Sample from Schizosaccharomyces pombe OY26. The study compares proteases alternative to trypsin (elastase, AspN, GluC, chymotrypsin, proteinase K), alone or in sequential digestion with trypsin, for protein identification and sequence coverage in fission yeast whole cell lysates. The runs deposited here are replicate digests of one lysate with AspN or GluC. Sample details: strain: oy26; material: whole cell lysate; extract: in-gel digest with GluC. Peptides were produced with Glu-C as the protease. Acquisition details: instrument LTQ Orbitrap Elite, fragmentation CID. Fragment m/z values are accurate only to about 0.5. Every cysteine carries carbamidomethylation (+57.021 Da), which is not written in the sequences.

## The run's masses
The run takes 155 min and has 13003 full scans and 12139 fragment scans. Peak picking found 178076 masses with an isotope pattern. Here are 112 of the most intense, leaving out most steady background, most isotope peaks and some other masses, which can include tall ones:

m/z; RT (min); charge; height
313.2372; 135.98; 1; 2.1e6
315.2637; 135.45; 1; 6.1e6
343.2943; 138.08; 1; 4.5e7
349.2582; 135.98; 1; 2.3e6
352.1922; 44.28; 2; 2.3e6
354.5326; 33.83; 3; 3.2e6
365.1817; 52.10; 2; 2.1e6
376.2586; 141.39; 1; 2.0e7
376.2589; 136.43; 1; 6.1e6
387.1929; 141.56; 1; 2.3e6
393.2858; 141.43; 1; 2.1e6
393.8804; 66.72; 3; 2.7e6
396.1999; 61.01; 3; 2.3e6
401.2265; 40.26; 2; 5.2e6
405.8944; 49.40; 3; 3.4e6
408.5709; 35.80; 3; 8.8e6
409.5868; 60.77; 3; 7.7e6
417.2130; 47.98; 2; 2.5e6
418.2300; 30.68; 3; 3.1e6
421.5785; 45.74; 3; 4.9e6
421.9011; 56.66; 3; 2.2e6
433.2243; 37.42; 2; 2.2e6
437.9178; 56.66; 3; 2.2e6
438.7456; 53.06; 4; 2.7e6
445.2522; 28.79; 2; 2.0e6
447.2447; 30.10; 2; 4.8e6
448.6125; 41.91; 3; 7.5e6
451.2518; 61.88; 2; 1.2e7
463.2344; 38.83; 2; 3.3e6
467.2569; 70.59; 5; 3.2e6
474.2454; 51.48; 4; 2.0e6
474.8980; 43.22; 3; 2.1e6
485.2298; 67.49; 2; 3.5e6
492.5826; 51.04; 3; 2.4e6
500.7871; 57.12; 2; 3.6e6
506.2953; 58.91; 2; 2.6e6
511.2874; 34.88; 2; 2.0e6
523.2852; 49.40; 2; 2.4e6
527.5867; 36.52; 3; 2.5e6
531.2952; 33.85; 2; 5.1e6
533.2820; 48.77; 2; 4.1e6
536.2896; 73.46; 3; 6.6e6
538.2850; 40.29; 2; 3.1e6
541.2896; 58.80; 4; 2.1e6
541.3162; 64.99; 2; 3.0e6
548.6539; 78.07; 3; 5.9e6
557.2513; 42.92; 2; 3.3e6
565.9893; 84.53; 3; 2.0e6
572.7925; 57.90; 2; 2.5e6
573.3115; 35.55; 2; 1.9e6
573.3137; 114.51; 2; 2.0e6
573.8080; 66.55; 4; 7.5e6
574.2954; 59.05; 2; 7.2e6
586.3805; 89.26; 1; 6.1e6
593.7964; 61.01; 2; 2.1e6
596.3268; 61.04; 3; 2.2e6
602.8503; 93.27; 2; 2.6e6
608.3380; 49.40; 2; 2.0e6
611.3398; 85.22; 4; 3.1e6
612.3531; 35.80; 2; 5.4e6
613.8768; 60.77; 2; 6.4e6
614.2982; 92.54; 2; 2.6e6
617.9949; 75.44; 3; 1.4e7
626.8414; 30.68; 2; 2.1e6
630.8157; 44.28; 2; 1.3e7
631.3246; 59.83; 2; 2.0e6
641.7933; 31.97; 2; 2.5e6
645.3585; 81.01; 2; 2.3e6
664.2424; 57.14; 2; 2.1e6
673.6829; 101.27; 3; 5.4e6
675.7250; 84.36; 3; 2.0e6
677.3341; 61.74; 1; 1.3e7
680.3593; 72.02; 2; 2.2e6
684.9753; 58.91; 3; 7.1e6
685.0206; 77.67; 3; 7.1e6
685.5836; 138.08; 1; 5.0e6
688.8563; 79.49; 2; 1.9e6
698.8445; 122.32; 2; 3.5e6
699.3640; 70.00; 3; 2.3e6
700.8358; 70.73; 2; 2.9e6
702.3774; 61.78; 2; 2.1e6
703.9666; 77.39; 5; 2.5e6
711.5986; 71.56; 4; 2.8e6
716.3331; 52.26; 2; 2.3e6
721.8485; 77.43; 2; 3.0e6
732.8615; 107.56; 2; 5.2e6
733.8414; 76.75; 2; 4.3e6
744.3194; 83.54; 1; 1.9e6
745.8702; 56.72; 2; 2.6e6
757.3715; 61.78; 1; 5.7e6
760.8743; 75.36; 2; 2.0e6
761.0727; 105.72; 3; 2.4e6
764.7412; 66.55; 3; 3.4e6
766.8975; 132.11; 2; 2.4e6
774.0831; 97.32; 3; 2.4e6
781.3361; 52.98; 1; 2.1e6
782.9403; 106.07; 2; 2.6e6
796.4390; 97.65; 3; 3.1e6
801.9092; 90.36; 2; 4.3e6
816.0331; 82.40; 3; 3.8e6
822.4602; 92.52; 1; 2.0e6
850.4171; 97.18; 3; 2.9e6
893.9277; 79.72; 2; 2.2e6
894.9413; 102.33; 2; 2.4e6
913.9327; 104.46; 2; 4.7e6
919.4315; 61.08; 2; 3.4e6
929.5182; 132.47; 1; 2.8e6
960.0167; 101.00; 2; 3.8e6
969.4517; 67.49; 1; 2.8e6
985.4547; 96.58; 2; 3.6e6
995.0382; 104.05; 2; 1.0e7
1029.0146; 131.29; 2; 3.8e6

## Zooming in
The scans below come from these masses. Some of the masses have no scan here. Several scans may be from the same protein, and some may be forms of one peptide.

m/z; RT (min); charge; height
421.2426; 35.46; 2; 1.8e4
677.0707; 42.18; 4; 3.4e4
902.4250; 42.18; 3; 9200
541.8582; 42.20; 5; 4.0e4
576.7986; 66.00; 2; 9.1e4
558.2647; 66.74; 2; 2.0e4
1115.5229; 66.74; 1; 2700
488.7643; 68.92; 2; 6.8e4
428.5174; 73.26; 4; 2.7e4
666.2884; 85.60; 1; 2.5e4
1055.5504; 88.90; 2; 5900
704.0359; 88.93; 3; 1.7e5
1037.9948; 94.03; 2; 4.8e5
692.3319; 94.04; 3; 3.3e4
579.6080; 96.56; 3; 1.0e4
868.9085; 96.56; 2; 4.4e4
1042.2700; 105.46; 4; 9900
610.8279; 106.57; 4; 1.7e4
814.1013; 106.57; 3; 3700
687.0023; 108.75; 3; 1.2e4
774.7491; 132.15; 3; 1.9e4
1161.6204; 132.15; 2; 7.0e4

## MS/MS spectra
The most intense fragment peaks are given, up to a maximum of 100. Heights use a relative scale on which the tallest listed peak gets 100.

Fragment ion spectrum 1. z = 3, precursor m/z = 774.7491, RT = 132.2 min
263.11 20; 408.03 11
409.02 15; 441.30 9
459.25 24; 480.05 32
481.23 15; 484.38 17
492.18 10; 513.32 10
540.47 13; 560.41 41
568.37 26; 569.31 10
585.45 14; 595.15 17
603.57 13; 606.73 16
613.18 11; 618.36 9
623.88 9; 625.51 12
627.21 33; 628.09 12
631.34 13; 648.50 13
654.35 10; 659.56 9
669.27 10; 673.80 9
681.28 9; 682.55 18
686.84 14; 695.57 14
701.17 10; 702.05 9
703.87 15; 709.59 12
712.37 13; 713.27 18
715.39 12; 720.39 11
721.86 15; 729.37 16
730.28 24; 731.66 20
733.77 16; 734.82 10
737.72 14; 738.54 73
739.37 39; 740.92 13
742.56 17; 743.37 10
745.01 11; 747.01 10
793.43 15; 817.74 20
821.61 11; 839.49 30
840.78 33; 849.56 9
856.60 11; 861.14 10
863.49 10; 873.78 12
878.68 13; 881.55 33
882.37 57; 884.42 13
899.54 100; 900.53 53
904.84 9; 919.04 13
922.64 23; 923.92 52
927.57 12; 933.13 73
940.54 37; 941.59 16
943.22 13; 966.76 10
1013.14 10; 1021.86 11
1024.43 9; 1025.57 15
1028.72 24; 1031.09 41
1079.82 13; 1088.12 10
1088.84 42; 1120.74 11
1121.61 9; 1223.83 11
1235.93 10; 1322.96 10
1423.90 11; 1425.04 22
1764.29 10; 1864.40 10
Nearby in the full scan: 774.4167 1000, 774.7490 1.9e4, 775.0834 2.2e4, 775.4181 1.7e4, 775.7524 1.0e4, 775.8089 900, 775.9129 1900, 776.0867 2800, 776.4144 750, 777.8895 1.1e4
ID: LLDLIGLTTPSVAEPLETPVDE (0.99)
From: AP-1 complex subunit gamma-1 (apl4, Q9UU81)
Matched peaks:
263.11	y2
459.25	y4
560.41	y5
568.37	b5
569.31	b5 M+1
603.57	b12-H2O++
625.51	b6
712.37	b14++
738.54	b7
739.37	b7 M+1
817.74	b16++
821.61	b8-H2O
839.49	b8
882.37	b17++
899.54	y8
900.53	y8 M+1
922.64	b9-H2O
923.92	b18-H2O++
940.54	b9
941.59	b9 M+1
1088.12	b21++
1223.83	b12
1423.90	b14

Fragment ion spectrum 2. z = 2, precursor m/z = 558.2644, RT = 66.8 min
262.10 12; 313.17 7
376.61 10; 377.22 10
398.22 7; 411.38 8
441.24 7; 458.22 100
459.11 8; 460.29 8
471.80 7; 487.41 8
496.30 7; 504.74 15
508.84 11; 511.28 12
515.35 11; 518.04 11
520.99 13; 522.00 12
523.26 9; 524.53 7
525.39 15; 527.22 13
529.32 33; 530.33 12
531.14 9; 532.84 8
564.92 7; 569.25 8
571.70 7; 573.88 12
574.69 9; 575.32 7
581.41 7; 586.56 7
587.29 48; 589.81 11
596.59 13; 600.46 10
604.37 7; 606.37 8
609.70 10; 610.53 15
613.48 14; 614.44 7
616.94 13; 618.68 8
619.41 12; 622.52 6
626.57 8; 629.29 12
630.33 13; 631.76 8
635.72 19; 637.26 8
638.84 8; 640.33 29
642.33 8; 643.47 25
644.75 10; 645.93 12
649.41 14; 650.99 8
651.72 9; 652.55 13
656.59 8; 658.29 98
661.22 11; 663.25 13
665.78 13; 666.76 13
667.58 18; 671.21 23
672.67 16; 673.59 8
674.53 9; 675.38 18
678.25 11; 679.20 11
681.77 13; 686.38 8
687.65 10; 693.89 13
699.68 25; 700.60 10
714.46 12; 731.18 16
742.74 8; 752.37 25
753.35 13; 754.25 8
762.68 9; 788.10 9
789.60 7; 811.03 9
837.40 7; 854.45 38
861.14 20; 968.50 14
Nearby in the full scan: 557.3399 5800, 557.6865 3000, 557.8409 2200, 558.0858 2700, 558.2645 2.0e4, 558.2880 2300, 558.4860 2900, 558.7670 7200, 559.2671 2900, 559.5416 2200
ID: VSGGDIEPVNE (0.98)
From: ATP-dependent RNA helicase ded1 (ded1, O13370)
Matched peaks:
262.10	y2
398.22	b5-H2O
441.24	y4-NH3
458.22	y4
459.11	y4 M+1
511.28	b6-H2O
529.32	b6
530.33	b6 M+1
569.25	y5-H2O
587.29	y5
640.33	b7-H2O
658.29	b7
854.45	b9
968.50	b10

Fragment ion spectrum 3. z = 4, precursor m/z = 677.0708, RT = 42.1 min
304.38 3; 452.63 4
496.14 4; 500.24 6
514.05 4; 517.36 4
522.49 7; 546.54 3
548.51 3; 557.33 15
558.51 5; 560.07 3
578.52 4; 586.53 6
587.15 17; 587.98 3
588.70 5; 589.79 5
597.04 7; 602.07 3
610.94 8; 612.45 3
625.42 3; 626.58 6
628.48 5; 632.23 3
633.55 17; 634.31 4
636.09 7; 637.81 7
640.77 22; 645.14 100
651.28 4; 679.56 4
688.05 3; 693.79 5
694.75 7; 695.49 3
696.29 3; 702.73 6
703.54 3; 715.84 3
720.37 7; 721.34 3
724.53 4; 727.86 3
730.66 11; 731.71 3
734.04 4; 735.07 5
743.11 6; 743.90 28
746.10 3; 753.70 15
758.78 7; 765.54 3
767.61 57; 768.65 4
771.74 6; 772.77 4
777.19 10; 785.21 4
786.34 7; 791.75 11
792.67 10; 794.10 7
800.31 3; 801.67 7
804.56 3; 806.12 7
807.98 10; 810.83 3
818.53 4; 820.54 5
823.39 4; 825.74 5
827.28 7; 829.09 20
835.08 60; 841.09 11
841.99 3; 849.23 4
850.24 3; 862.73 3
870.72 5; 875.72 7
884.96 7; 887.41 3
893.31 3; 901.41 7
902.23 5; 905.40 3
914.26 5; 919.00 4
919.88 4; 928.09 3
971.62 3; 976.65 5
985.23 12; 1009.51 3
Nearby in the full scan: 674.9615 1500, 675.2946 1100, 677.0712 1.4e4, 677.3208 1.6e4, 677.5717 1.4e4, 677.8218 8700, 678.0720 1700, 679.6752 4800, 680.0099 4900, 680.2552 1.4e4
ID: SVSSRGSSRSQTPSEFSSNYGGRRE (0.99)
From: ATP-dependent RNA helicase ded1 (ded1, O13370)
Matched peaks:
557.33	b6-NH3 or y5-NH3
587.15	y10++
610.94	b12++
730.66	y20+++ or b21+++
767.61	b15++
841.09	b16++
985.23	b19++

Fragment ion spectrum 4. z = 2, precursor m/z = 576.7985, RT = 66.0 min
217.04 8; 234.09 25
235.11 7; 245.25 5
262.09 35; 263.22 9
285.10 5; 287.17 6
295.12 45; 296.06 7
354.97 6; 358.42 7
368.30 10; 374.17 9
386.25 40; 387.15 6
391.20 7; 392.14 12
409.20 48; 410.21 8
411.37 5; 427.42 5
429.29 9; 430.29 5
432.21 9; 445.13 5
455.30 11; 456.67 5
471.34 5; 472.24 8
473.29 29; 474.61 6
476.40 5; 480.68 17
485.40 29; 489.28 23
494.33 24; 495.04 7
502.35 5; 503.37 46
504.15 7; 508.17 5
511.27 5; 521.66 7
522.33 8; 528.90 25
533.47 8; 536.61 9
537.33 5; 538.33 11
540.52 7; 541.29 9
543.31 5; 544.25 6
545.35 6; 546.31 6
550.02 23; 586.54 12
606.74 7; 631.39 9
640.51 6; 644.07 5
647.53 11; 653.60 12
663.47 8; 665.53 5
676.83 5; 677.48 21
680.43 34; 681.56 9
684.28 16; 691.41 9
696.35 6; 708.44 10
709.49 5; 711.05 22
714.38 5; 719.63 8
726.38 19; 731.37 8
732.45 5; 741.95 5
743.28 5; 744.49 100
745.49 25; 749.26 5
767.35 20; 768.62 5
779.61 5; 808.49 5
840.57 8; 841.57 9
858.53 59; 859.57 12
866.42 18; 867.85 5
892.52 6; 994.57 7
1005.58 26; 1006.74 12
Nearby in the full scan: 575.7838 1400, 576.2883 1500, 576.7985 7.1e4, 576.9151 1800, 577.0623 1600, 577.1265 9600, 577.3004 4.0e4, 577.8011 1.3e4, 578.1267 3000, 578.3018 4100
ID: GTKVSTGINFE (0.99)
From: ATP-dependent RNA helicase ded1 (ded1, O13370)
Matched peaks:
287.17	b3
295.12	y2
368.30	b4-H2O
386.25	b4
387.15	b4 M+1
391.20	y3-H2O
392.14	y3-NH3
409.20	y3
410.21	y3 M+1
455.30	b5-H2O
473.29	b5
503.37	b10++
522.33	y4
546.31	a6
631.39	b7
680.43	y6
681.56	y6 M+1
726.38	b8-H2O
744.49	b8
745.49	b8 M+1
767.35	y7
840.57	b9-H2O
858.53	b9
859.57	b9 M+1
866.42	y8
994.57	y9
1005.58	b10
1006.74	b10 M+1

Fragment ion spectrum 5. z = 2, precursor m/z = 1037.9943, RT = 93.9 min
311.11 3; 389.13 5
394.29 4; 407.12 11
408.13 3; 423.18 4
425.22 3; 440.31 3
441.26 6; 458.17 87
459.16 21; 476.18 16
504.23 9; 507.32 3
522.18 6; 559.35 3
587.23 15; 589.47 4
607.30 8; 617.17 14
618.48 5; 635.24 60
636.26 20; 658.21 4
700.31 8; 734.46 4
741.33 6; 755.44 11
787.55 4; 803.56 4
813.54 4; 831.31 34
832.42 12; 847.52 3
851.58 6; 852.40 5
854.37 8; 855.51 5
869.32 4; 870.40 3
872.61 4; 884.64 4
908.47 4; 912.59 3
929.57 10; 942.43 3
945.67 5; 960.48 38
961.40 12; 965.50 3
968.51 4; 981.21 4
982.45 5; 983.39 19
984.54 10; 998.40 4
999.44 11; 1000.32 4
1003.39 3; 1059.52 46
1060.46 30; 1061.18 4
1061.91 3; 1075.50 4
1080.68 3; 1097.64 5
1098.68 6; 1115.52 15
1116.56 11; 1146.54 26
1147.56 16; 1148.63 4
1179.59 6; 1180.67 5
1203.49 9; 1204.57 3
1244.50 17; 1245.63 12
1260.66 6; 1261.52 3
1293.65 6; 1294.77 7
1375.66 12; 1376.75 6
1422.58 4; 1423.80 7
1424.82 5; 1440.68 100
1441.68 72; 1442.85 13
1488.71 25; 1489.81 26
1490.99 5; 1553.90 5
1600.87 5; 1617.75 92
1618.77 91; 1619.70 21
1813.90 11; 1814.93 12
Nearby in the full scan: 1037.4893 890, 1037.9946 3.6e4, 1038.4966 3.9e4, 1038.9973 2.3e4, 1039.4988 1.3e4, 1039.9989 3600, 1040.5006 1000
Relative to scan 2, the neutral mass is about 959.46 Da heavier. Recurring here: scan 2's y4 and y5. Moved by the same mass: that scan's b6 to 1488.71 (b14 here), b7 to 1617.75 (b15 here), b9 to 1813.90 (b17 here).
ID: KYDDIPVEVSGGDIEPVNE (0.99)
From: ATP-dependent RNA helicase ded1 (ded1, O13370)
Matched peaks:
389.13	b3-H2O
407.12	b3
408.13	b3 M+1
441.26	y4-NH3
458.17	y4
459.16	y4 M+1
504.23	b4-H2O
522.18	b4
587.23	y5
607.30	a5
617.17	b5-H2O
635.24	b5
636.26	b5 M+1
700.31	y6
803.56	a7
813.54	b7-H2O
831.31	b7
832.42	b7 M+1
854.37	y8-H2O
855.51	y8-H2O M+1
929.57	y9
942.43	b8-H2O
960.48	b8
961.40	b8 M+1
998.40	y10-H2O
999.44	y10-NH3
1000.32	y10-NH3 M+1
1059.52	b9
1060.46	b9 M+1
1115.52	y11
1116.56	y11 M+1
1146.54	b10
1147.56	b10 M+1
1203.49	b11
1204.57	b11 M+1
1244.50	y12
1245.63	y12 M+1
1260.66	b12
1261.52	b12 M+1
1375.66	b13
1376.75	b13 M+1
1422.58	y14-H2O
1440.68	y14
1441.68	y14 M+1
1488.71	b14
1489.81	b14 M+1
1553.90	y15
1617.75	b15
1618.77	b15 M+1
1813.90	b17
1814.93	b17 M+1

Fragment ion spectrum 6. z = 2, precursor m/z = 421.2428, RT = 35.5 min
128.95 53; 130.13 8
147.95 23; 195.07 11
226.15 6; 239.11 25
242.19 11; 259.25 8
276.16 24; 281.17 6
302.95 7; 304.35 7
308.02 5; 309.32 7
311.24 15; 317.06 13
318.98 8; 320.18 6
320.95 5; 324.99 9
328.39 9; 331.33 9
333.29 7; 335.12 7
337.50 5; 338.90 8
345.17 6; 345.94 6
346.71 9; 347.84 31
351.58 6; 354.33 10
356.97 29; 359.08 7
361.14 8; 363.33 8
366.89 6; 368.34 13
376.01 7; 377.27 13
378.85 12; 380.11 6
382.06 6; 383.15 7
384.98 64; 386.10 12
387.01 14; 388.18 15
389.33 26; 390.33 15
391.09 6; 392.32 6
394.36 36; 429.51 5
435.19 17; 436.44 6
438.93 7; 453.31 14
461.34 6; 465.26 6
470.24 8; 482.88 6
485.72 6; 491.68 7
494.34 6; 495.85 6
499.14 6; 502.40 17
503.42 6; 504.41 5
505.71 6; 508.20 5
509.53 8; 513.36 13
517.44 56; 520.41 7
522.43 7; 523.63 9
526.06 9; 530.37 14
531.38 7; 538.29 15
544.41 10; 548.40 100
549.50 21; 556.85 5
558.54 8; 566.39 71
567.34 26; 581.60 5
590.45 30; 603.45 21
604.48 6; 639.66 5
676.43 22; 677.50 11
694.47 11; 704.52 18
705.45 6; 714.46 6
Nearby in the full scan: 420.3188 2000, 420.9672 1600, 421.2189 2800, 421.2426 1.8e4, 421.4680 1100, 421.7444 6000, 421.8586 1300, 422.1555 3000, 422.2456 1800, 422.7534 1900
ID: HTTILKE (0.95)
From: AP-1 complex subunit gamma-1 (apl4, Q9UU81)
Matched peaks:
239.11	b2
276.16	y2
347.84	b6++
389.33	y3
453.31	b4
502.40	y4
503.42	y4 M+1
548.40	b5-H2O
549.50	b5-H2O M+1
566.39	b5
567.34	b5 M+1
603.45	y5
604.48	y5 M+1
676.43	b6-H2O
694.47	b6
704.52	y6
705.45	y6 M+1

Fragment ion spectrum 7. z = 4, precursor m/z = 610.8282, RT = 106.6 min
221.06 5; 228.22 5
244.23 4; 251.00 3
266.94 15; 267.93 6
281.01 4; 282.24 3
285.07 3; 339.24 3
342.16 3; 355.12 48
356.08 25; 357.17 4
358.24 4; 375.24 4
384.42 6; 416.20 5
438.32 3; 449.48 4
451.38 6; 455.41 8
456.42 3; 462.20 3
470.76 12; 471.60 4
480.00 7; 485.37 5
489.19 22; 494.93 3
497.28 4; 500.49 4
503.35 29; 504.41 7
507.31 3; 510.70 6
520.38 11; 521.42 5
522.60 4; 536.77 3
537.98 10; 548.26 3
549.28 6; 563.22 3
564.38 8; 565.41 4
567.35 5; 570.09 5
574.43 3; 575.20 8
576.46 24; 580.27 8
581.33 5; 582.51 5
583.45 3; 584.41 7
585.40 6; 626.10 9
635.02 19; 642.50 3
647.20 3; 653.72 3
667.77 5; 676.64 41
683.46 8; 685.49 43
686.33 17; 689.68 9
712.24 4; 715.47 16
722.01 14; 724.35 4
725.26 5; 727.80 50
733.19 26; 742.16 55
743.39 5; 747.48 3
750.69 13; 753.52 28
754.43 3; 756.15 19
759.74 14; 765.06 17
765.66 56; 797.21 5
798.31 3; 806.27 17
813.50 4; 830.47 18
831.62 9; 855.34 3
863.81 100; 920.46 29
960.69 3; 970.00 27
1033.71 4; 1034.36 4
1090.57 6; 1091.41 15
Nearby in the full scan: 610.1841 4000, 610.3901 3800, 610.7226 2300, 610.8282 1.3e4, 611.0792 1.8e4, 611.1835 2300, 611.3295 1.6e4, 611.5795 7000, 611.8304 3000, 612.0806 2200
ID: FMVHLKDNSPVTLQDLVKNLE (0.99)
From: Probable importin c550.11 (SPCC550.11, O59809)
Matched peaks:
375.24	y3
503.35	y4
504.41	y4 M+1
537.98	b14+++
626.10	b11-H2O++
635.02	b11++
689.68	b18+++
715.47	y6
727.80	b19+++
733.19	b13-H2O++
742.16	b13++
806.27	b14++
830.47	y7
831.62	y7 M+1
863.81	b15++
920.46	b16++
970.00	b17++

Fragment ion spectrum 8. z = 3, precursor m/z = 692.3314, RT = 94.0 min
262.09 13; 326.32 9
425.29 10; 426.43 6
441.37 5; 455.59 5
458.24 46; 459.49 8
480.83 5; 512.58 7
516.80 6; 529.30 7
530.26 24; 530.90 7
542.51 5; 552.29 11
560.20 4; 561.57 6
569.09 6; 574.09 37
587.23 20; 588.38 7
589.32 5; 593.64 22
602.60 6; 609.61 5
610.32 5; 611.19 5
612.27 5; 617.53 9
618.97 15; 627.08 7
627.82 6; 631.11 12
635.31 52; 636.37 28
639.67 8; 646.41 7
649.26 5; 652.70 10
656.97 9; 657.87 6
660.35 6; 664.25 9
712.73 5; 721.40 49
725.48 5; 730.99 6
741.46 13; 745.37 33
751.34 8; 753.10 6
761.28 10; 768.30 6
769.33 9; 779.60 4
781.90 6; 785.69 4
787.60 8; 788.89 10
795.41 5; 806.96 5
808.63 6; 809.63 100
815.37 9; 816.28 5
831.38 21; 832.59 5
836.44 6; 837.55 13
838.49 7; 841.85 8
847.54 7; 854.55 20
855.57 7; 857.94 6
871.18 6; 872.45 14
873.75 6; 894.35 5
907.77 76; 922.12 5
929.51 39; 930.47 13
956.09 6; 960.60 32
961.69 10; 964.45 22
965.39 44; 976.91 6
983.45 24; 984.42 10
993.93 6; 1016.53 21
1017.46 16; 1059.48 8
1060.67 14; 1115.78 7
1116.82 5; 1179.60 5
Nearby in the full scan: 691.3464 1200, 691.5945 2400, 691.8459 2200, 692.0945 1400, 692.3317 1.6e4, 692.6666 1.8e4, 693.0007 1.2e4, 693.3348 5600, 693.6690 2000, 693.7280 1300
Same neutral mass as scan 5, at another charge and at about the same time. Shared peaks include scan 5's b5, b7, b8, b9, y4, y5 and y9.
ID: KYDDIPVEVSGGDIEPVNE (0.99)
From: ATP-dependent RNA helicase ded1 (ded1, O13370)
Matched peaks:
262.09	y2
458.24	y4
530.26	b9++
574.09	b10++
587.23	y5
588.38	y5 M+1
631.11	b12++
635.31	b5
636.37	b5 M+1
809.63	b15++
815.37	y7
816.28	y7 M+1
831.38	b7
857.94	b16++
872.45	y8
907.77	b17++
929.51	y9
930.47	y9 M+1
960.60	b8
961.69	b8 M+1
964.45	b18++
1016.53	y10
1017.46	y10 M+1
1059.48	b9

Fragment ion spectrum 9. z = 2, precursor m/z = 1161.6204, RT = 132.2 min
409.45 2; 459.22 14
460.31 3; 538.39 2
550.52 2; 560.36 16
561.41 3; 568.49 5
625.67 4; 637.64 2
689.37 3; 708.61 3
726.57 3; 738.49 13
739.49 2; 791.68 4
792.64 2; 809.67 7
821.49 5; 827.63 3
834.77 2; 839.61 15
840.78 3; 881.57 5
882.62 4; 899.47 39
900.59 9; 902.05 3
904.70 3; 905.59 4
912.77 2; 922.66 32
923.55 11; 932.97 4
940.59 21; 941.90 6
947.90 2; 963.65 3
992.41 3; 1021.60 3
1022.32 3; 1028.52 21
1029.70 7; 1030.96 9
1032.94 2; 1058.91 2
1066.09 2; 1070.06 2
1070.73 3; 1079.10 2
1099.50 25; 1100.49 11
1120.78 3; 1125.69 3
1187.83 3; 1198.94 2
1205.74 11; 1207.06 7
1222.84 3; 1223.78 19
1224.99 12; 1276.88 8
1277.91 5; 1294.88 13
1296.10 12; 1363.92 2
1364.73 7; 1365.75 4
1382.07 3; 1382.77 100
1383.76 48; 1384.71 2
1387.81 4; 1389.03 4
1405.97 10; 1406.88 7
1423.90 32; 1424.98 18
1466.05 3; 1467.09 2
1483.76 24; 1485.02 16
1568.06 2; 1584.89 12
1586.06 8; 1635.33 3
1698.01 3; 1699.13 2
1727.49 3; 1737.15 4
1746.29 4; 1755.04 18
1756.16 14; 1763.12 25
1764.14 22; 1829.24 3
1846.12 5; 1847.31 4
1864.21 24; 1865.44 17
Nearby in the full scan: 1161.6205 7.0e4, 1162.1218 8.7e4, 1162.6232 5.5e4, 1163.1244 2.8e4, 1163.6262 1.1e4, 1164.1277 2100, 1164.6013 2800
Same neutral mass as scan 1, at another charge and at about the same time. Recurring here: scan 1's b7, b8, b9, b12, b14, y4, y5 and y8.
ID: LLDLIGLTTPSVAEPLETPVDE (0.99)
From: AP-1 complex subunit gamma-1 (apl4, Q9UU81)
Matched peaks:
459.22	y4
460.31	y4 M+1
550.52	b5-H2O
560.36	y5
561.41	y5 M+1
568.49	b5
689.37	y6
738.49	b7
739.49	b7 M+1
839.61	b8
840.78	b8 M+1
881.57	y8-H2O
882.62	y8-H2O M+1
899.47	y8
900.59	y8 M+1
922.66	b9-H2O
923.55	b9-H2O M+1
940.59	b9
1028.52	y9
1029.70	y9 M+1
1099.50	y10
1100.49	y10 M+1
1205.74	b12-H2O
1223.78	b12
1276.88	b13-H2O
1277.91	b13-H2O M+1
1294.88	b13
1364.73	y13-H2O
1365.75	y13-H2O M+1
1382.77	y13
1383.76	y13 M+1
1405.97	b14-H2O
1406.88	b14-H2O M+1
1423.90	b14
1424.98	b14 M+1
1483.76	y14
1584.89	y15
1586.06	y15 M+1
1698.01	y16
1699.13	y16 M+1
1755.04	y17
1756.16	y17 M+1
1763.12	b17
1764.14	b17 M+1
1846.12	b18-H2O
1847.31	b18-H2O M+1
1864.21	b18

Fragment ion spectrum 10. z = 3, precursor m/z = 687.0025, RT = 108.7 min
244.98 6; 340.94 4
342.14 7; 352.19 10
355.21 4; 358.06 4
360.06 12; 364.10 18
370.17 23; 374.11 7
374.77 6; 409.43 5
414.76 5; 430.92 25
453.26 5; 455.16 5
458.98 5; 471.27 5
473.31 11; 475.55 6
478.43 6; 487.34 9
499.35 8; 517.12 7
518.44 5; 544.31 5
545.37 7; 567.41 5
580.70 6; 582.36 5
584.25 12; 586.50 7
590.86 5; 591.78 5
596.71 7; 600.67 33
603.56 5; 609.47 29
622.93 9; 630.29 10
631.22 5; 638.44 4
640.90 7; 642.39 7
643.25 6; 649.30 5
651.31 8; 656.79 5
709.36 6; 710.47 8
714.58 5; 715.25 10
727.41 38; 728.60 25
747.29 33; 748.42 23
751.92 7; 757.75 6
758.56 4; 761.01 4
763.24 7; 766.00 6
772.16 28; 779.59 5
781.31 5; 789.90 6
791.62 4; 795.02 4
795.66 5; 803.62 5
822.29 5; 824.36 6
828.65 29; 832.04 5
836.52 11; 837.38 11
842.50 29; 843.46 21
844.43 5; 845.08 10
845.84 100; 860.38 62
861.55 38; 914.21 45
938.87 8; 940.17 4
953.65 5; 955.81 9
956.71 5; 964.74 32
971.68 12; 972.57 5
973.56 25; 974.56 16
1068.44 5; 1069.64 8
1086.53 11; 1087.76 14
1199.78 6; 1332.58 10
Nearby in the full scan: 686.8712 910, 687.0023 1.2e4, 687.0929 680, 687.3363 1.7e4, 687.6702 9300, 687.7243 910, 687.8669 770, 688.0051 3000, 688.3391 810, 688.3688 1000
ID: HFQGNYLLDEDPLFHTL (0.99)
From: Probable importin c550.11 (SPCC550.11, O59809)
Matched peaks:
352.19	y3-H2O
370.17	y3
430.92	b7++
487.34	b8++
499.35	y4-H2O
584.25	b5
600.67	y10++
609.47	b10++
630.29	y5
631.22	y5 M+1
656.79	y11++
709.36	y6-H2O
715.25	b12++
727.41	y6
747.29	b6
772.16	b13++
836.52	b14-H2O++
842.50	y7
843.46	y7 M+1
845.84	b14++
860.38	b7
861.55	b7 M+1
914.21	b15++
964.74	b16++
973.56	b8
974.56	b8 M+1
1086.53	y9
1332.58	b11

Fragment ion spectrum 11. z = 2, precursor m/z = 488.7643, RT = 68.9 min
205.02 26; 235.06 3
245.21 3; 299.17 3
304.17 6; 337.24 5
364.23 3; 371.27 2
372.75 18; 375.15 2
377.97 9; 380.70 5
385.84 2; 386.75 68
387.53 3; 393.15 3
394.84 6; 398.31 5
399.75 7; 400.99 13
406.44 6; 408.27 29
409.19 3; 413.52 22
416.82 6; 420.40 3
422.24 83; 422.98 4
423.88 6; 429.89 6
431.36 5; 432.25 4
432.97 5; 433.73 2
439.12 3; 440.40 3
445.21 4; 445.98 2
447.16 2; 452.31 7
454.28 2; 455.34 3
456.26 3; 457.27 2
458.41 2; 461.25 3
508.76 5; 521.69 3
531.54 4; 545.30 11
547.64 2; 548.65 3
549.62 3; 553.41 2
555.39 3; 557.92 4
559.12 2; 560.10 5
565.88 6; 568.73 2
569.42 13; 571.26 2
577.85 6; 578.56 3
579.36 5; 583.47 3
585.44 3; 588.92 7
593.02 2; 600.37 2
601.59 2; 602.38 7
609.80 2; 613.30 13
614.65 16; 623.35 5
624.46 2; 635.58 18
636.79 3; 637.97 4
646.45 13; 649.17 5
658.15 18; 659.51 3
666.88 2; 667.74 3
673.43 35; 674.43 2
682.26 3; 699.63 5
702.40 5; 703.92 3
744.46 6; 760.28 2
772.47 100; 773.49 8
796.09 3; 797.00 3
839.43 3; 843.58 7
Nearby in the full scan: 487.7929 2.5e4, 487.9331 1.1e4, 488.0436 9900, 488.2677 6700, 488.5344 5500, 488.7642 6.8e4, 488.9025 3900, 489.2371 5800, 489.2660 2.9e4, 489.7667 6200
ID: RQLFGAVAD (0.99)
From: ATP-dependent RNA helicase ded1 (ded1, O13370)
Matched peaks:
205.02	y2
304.17	y3
386.75	b7++
398.31	b3
422.24	b8++
545.30	b4
579.36	y6
602.38	b5
673.43	b6
772.47	b7
773.49	b7 M+1
843.58	b8

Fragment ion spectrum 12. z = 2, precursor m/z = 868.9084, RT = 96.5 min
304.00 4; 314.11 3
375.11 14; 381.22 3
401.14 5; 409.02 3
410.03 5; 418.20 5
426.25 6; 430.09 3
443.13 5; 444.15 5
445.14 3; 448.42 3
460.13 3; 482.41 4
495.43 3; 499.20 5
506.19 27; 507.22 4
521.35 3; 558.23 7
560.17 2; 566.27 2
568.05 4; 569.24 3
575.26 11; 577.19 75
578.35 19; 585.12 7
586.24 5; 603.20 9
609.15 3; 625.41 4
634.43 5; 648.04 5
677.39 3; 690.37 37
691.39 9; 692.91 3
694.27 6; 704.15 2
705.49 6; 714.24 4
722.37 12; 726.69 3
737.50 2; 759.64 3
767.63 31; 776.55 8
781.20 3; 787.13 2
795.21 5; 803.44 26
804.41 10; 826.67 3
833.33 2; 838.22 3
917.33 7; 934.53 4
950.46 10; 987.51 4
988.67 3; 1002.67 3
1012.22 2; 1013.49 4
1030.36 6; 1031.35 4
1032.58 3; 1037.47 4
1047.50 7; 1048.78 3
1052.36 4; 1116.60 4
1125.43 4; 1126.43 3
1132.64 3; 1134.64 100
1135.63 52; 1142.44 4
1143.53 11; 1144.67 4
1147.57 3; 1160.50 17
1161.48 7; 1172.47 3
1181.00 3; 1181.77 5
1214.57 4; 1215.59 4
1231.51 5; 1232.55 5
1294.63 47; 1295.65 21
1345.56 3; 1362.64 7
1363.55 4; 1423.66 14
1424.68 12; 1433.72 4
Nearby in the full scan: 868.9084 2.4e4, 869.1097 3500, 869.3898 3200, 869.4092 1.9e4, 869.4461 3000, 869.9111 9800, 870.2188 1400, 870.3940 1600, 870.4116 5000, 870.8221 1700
ID: ANQECPSFLIAMARE (0.99)
From: ATP-dependent RNA helicase ded1 (ded1, O13370)
Matched peaks:
314.11	b3
375.11	y3
443.13	b4
506.19	y4
507.22	y4 M+1
575.26	a5
577.19	y5
578.35	y5 M+1
585.12	b5-H2O
603.20	b5
690.37	y6
691.39	y6 M+1
767.63	y13-H2O++
803.44	y7
804.41	y7 M+1
917.33	b8-NH3
950.46	y8
1030.36	b9-NH3
1031.35	b9-NH3 M+1
1037.47	y9
1047.50	b9
1116.60	y10-H2O
1134.64	y10
1135.63	y10 M+1
1142.44	b10-H2O
1143.53	b10-NH3
1144.67	b10-NH3 M+1
1160.50	b10
1161.48	b10 M+1
1214.57	b11-NH3
1215.59	b11-NH3 M+1
1231.51	b11
1294.63	y11
1295.65	y11 M+1
1345.56	b12-NH3
1362.64	b12
1363.55	b12 M+1
1423.66	y12
1424.68	y12 M+1
1433.72	b13

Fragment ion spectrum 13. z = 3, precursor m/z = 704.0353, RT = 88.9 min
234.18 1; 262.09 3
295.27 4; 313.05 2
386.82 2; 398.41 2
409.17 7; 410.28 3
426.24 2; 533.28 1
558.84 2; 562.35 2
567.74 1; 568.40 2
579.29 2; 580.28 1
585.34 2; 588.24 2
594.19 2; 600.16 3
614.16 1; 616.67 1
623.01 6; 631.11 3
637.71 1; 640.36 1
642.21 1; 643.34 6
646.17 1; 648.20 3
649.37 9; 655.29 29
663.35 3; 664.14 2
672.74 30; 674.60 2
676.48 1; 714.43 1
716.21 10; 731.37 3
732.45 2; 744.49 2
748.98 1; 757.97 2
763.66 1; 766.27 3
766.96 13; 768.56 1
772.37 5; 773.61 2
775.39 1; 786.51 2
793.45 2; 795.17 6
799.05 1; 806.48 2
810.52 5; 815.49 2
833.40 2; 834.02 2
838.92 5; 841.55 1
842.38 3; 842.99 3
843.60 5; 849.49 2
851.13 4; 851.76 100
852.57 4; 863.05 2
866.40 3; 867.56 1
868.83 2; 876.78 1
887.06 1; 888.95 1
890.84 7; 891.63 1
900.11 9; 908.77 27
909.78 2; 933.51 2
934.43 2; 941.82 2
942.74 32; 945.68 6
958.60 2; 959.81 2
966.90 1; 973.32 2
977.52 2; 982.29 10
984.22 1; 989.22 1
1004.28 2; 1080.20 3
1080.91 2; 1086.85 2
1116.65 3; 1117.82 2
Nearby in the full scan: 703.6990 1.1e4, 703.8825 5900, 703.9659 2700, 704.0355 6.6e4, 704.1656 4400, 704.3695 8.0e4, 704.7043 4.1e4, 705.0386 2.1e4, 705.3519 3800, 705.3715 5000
Against scan 4, the neutral mass is about 957.50 Da heavier. Shared peaks include scan 4's y2, y3 and y8. Moved by the same mass, divided by the ion's charge: that scan's b10++ to 982.29 (b19++ here).
ID: RQLFGAVADGTKVSTGINFE (0.99)
From: ATP-dependent RNA helicase ded1 (ded1, O13370)
Matched peaks:
295.27	y2
409.17	y3
623.01	b12++
649.37	b19-H2O+++ or b19-NH3+++
655.29	b6-H2O or b19+++
672.74	b13++
716.21	b14++
772.37	b7
795.17	b16++
843.60	b8
851.76	b17++
866.40	y8
867.56	y8 M+1
908.77	b18++
958.60	b9
982.29	b19++
1116.65	b11
1117.82	b11 M+1

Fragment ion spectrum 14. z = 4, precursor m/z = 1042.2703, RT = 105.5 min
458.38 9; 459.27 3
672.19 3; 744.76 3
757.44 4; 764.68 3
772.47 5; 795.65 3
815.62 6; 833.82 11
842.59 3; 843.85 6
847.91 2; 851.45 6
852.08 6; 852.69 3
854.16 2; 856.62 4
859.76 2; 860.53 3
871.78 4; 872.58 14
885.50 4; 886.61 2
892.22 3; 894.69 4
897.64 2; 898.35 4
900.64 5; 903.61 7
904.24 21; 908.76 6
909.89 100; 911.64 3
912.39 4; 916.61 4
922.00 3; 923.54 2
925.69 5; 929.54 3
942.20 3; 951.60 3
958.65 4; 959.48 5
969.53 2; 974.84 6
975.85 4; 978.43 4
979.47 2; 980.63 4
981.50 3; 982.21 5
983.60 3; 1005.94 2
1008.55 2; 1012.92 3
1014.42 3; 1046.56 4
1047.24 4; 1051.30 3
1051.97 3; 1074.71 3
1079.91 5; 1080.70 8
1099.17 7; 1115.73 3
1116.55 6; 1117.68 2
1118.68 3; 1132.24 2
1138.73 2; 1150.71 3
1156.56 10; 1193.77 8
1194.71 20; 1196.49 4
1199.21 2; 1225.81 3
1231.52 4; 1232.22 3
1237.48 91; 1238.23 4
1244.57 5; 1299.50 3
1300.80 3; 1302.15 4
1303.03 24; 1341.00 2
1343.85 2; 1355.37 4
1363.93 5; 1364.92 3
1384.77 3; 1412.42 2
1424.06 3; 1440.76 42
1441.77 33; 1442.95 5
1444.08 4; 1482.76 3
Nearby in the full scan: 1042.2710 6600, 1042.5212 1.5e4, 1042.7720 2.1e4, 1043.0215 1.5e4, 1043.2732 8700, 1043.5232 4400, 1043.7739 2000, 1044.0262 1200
Relative to scan 5, the neutral mass is about 2091.08 Da heavier. Recurring here: that scan's y4, y9, y11 and y14.
ID: RQLFGAVADGTKVSTGINFEKYDDIPVEVSGGDIEPVNE (0.98)
From: ATP-dependent RNA helicase ded1 (ded1, O13370)
Matched peaks:
458.38	y4
459.27	y4 M+1
833.82	b23+++
872.58	y8
909.89	b25+++
929.54	y9
958.65	b9
1115.73	y11
1156.56	b33+++
1440.76	y14
1441.77	y14 M+1

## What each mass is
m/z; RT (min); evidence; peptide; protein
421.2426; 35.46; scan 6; HTTILKE; apl4
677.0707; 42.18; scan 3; SVSSRGSSRSQTPSEFSSNYGGRRE; ded1
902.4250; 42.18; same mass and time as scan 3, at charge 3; SVSSRGSSRSQTPSEFSSNYGGRRE; ded1
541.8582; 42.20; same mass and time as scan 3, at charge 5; SVSSRGSSRSQTPSEFSSNYGGRRE; ded1
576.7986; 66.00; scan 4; GTKVSTGINFE; ded1
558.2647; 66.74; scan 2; VSGGDIEPVNE; ded1
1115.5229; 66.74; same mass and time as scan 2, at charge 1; VSGGDIEPVNE; ded1
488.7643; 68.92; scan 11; RQLFGAVAD; ded1
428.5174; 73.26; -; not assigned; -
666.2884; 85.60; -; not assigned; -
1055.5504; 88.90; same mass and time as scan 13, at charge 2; RQLFGAVADGTKVSTGINFE; ded1
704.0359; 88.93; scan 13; RQLFGAVADGTKVSTGINFE; ded1
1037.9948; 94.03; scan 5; KYDDIPVEVSGGDIEPVNE; ded1
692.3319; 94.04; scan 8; KYDDIPVEVSGGDIEPVNE; ded1
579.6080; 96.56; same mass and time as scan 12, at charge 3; ANQECPSFLIAMARE; ded1
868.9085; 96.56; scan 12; ANQECPSFLIAMARE; ded1
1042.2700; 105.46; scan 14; RQLFGAVADGTKVSTGINFEKYDDIPVEVSGGDIEPVNE; ded1
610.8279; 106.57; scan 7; FMVHLKDNSPVTLQDLVKNLE; SPCC550.11
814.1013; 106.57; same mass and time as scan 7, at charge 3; FMVHLKDNSPVTLQDLVKNLE; SPCC550.11
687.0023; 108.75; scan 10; HFQGNYLLDEDPLFHTL; SPCC550.11
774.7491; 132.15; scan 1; LLDLIGLTTPSVAEPLETPVDE; apl4
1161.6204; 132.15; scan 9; LLDLIGLTTPSVAEPLETPVDE; apl4

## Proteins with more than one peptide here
- Scans 1, 6 and 9: 2 peptides of AP-1 complex subunit gamma-1 (apl4, Q9UU81). These scans cover residues 50-56 and 653-674 of its 865 residues.
- Scans 2, 3, 4, 5, 8, 11, 12, 13 and 14: 8 peptides of ATP-dependent RNA helicase ded1 (ded1, O13370). These scans cover residues 52-76, 132-170 and 552-566 of its 636 residues.
- Scans 7 and 10: 2 peptides of Probable importin c550.11 (SPCC550.11, O59809). These scans cover residues 955-971 and 984-1004 of its 1029 residues.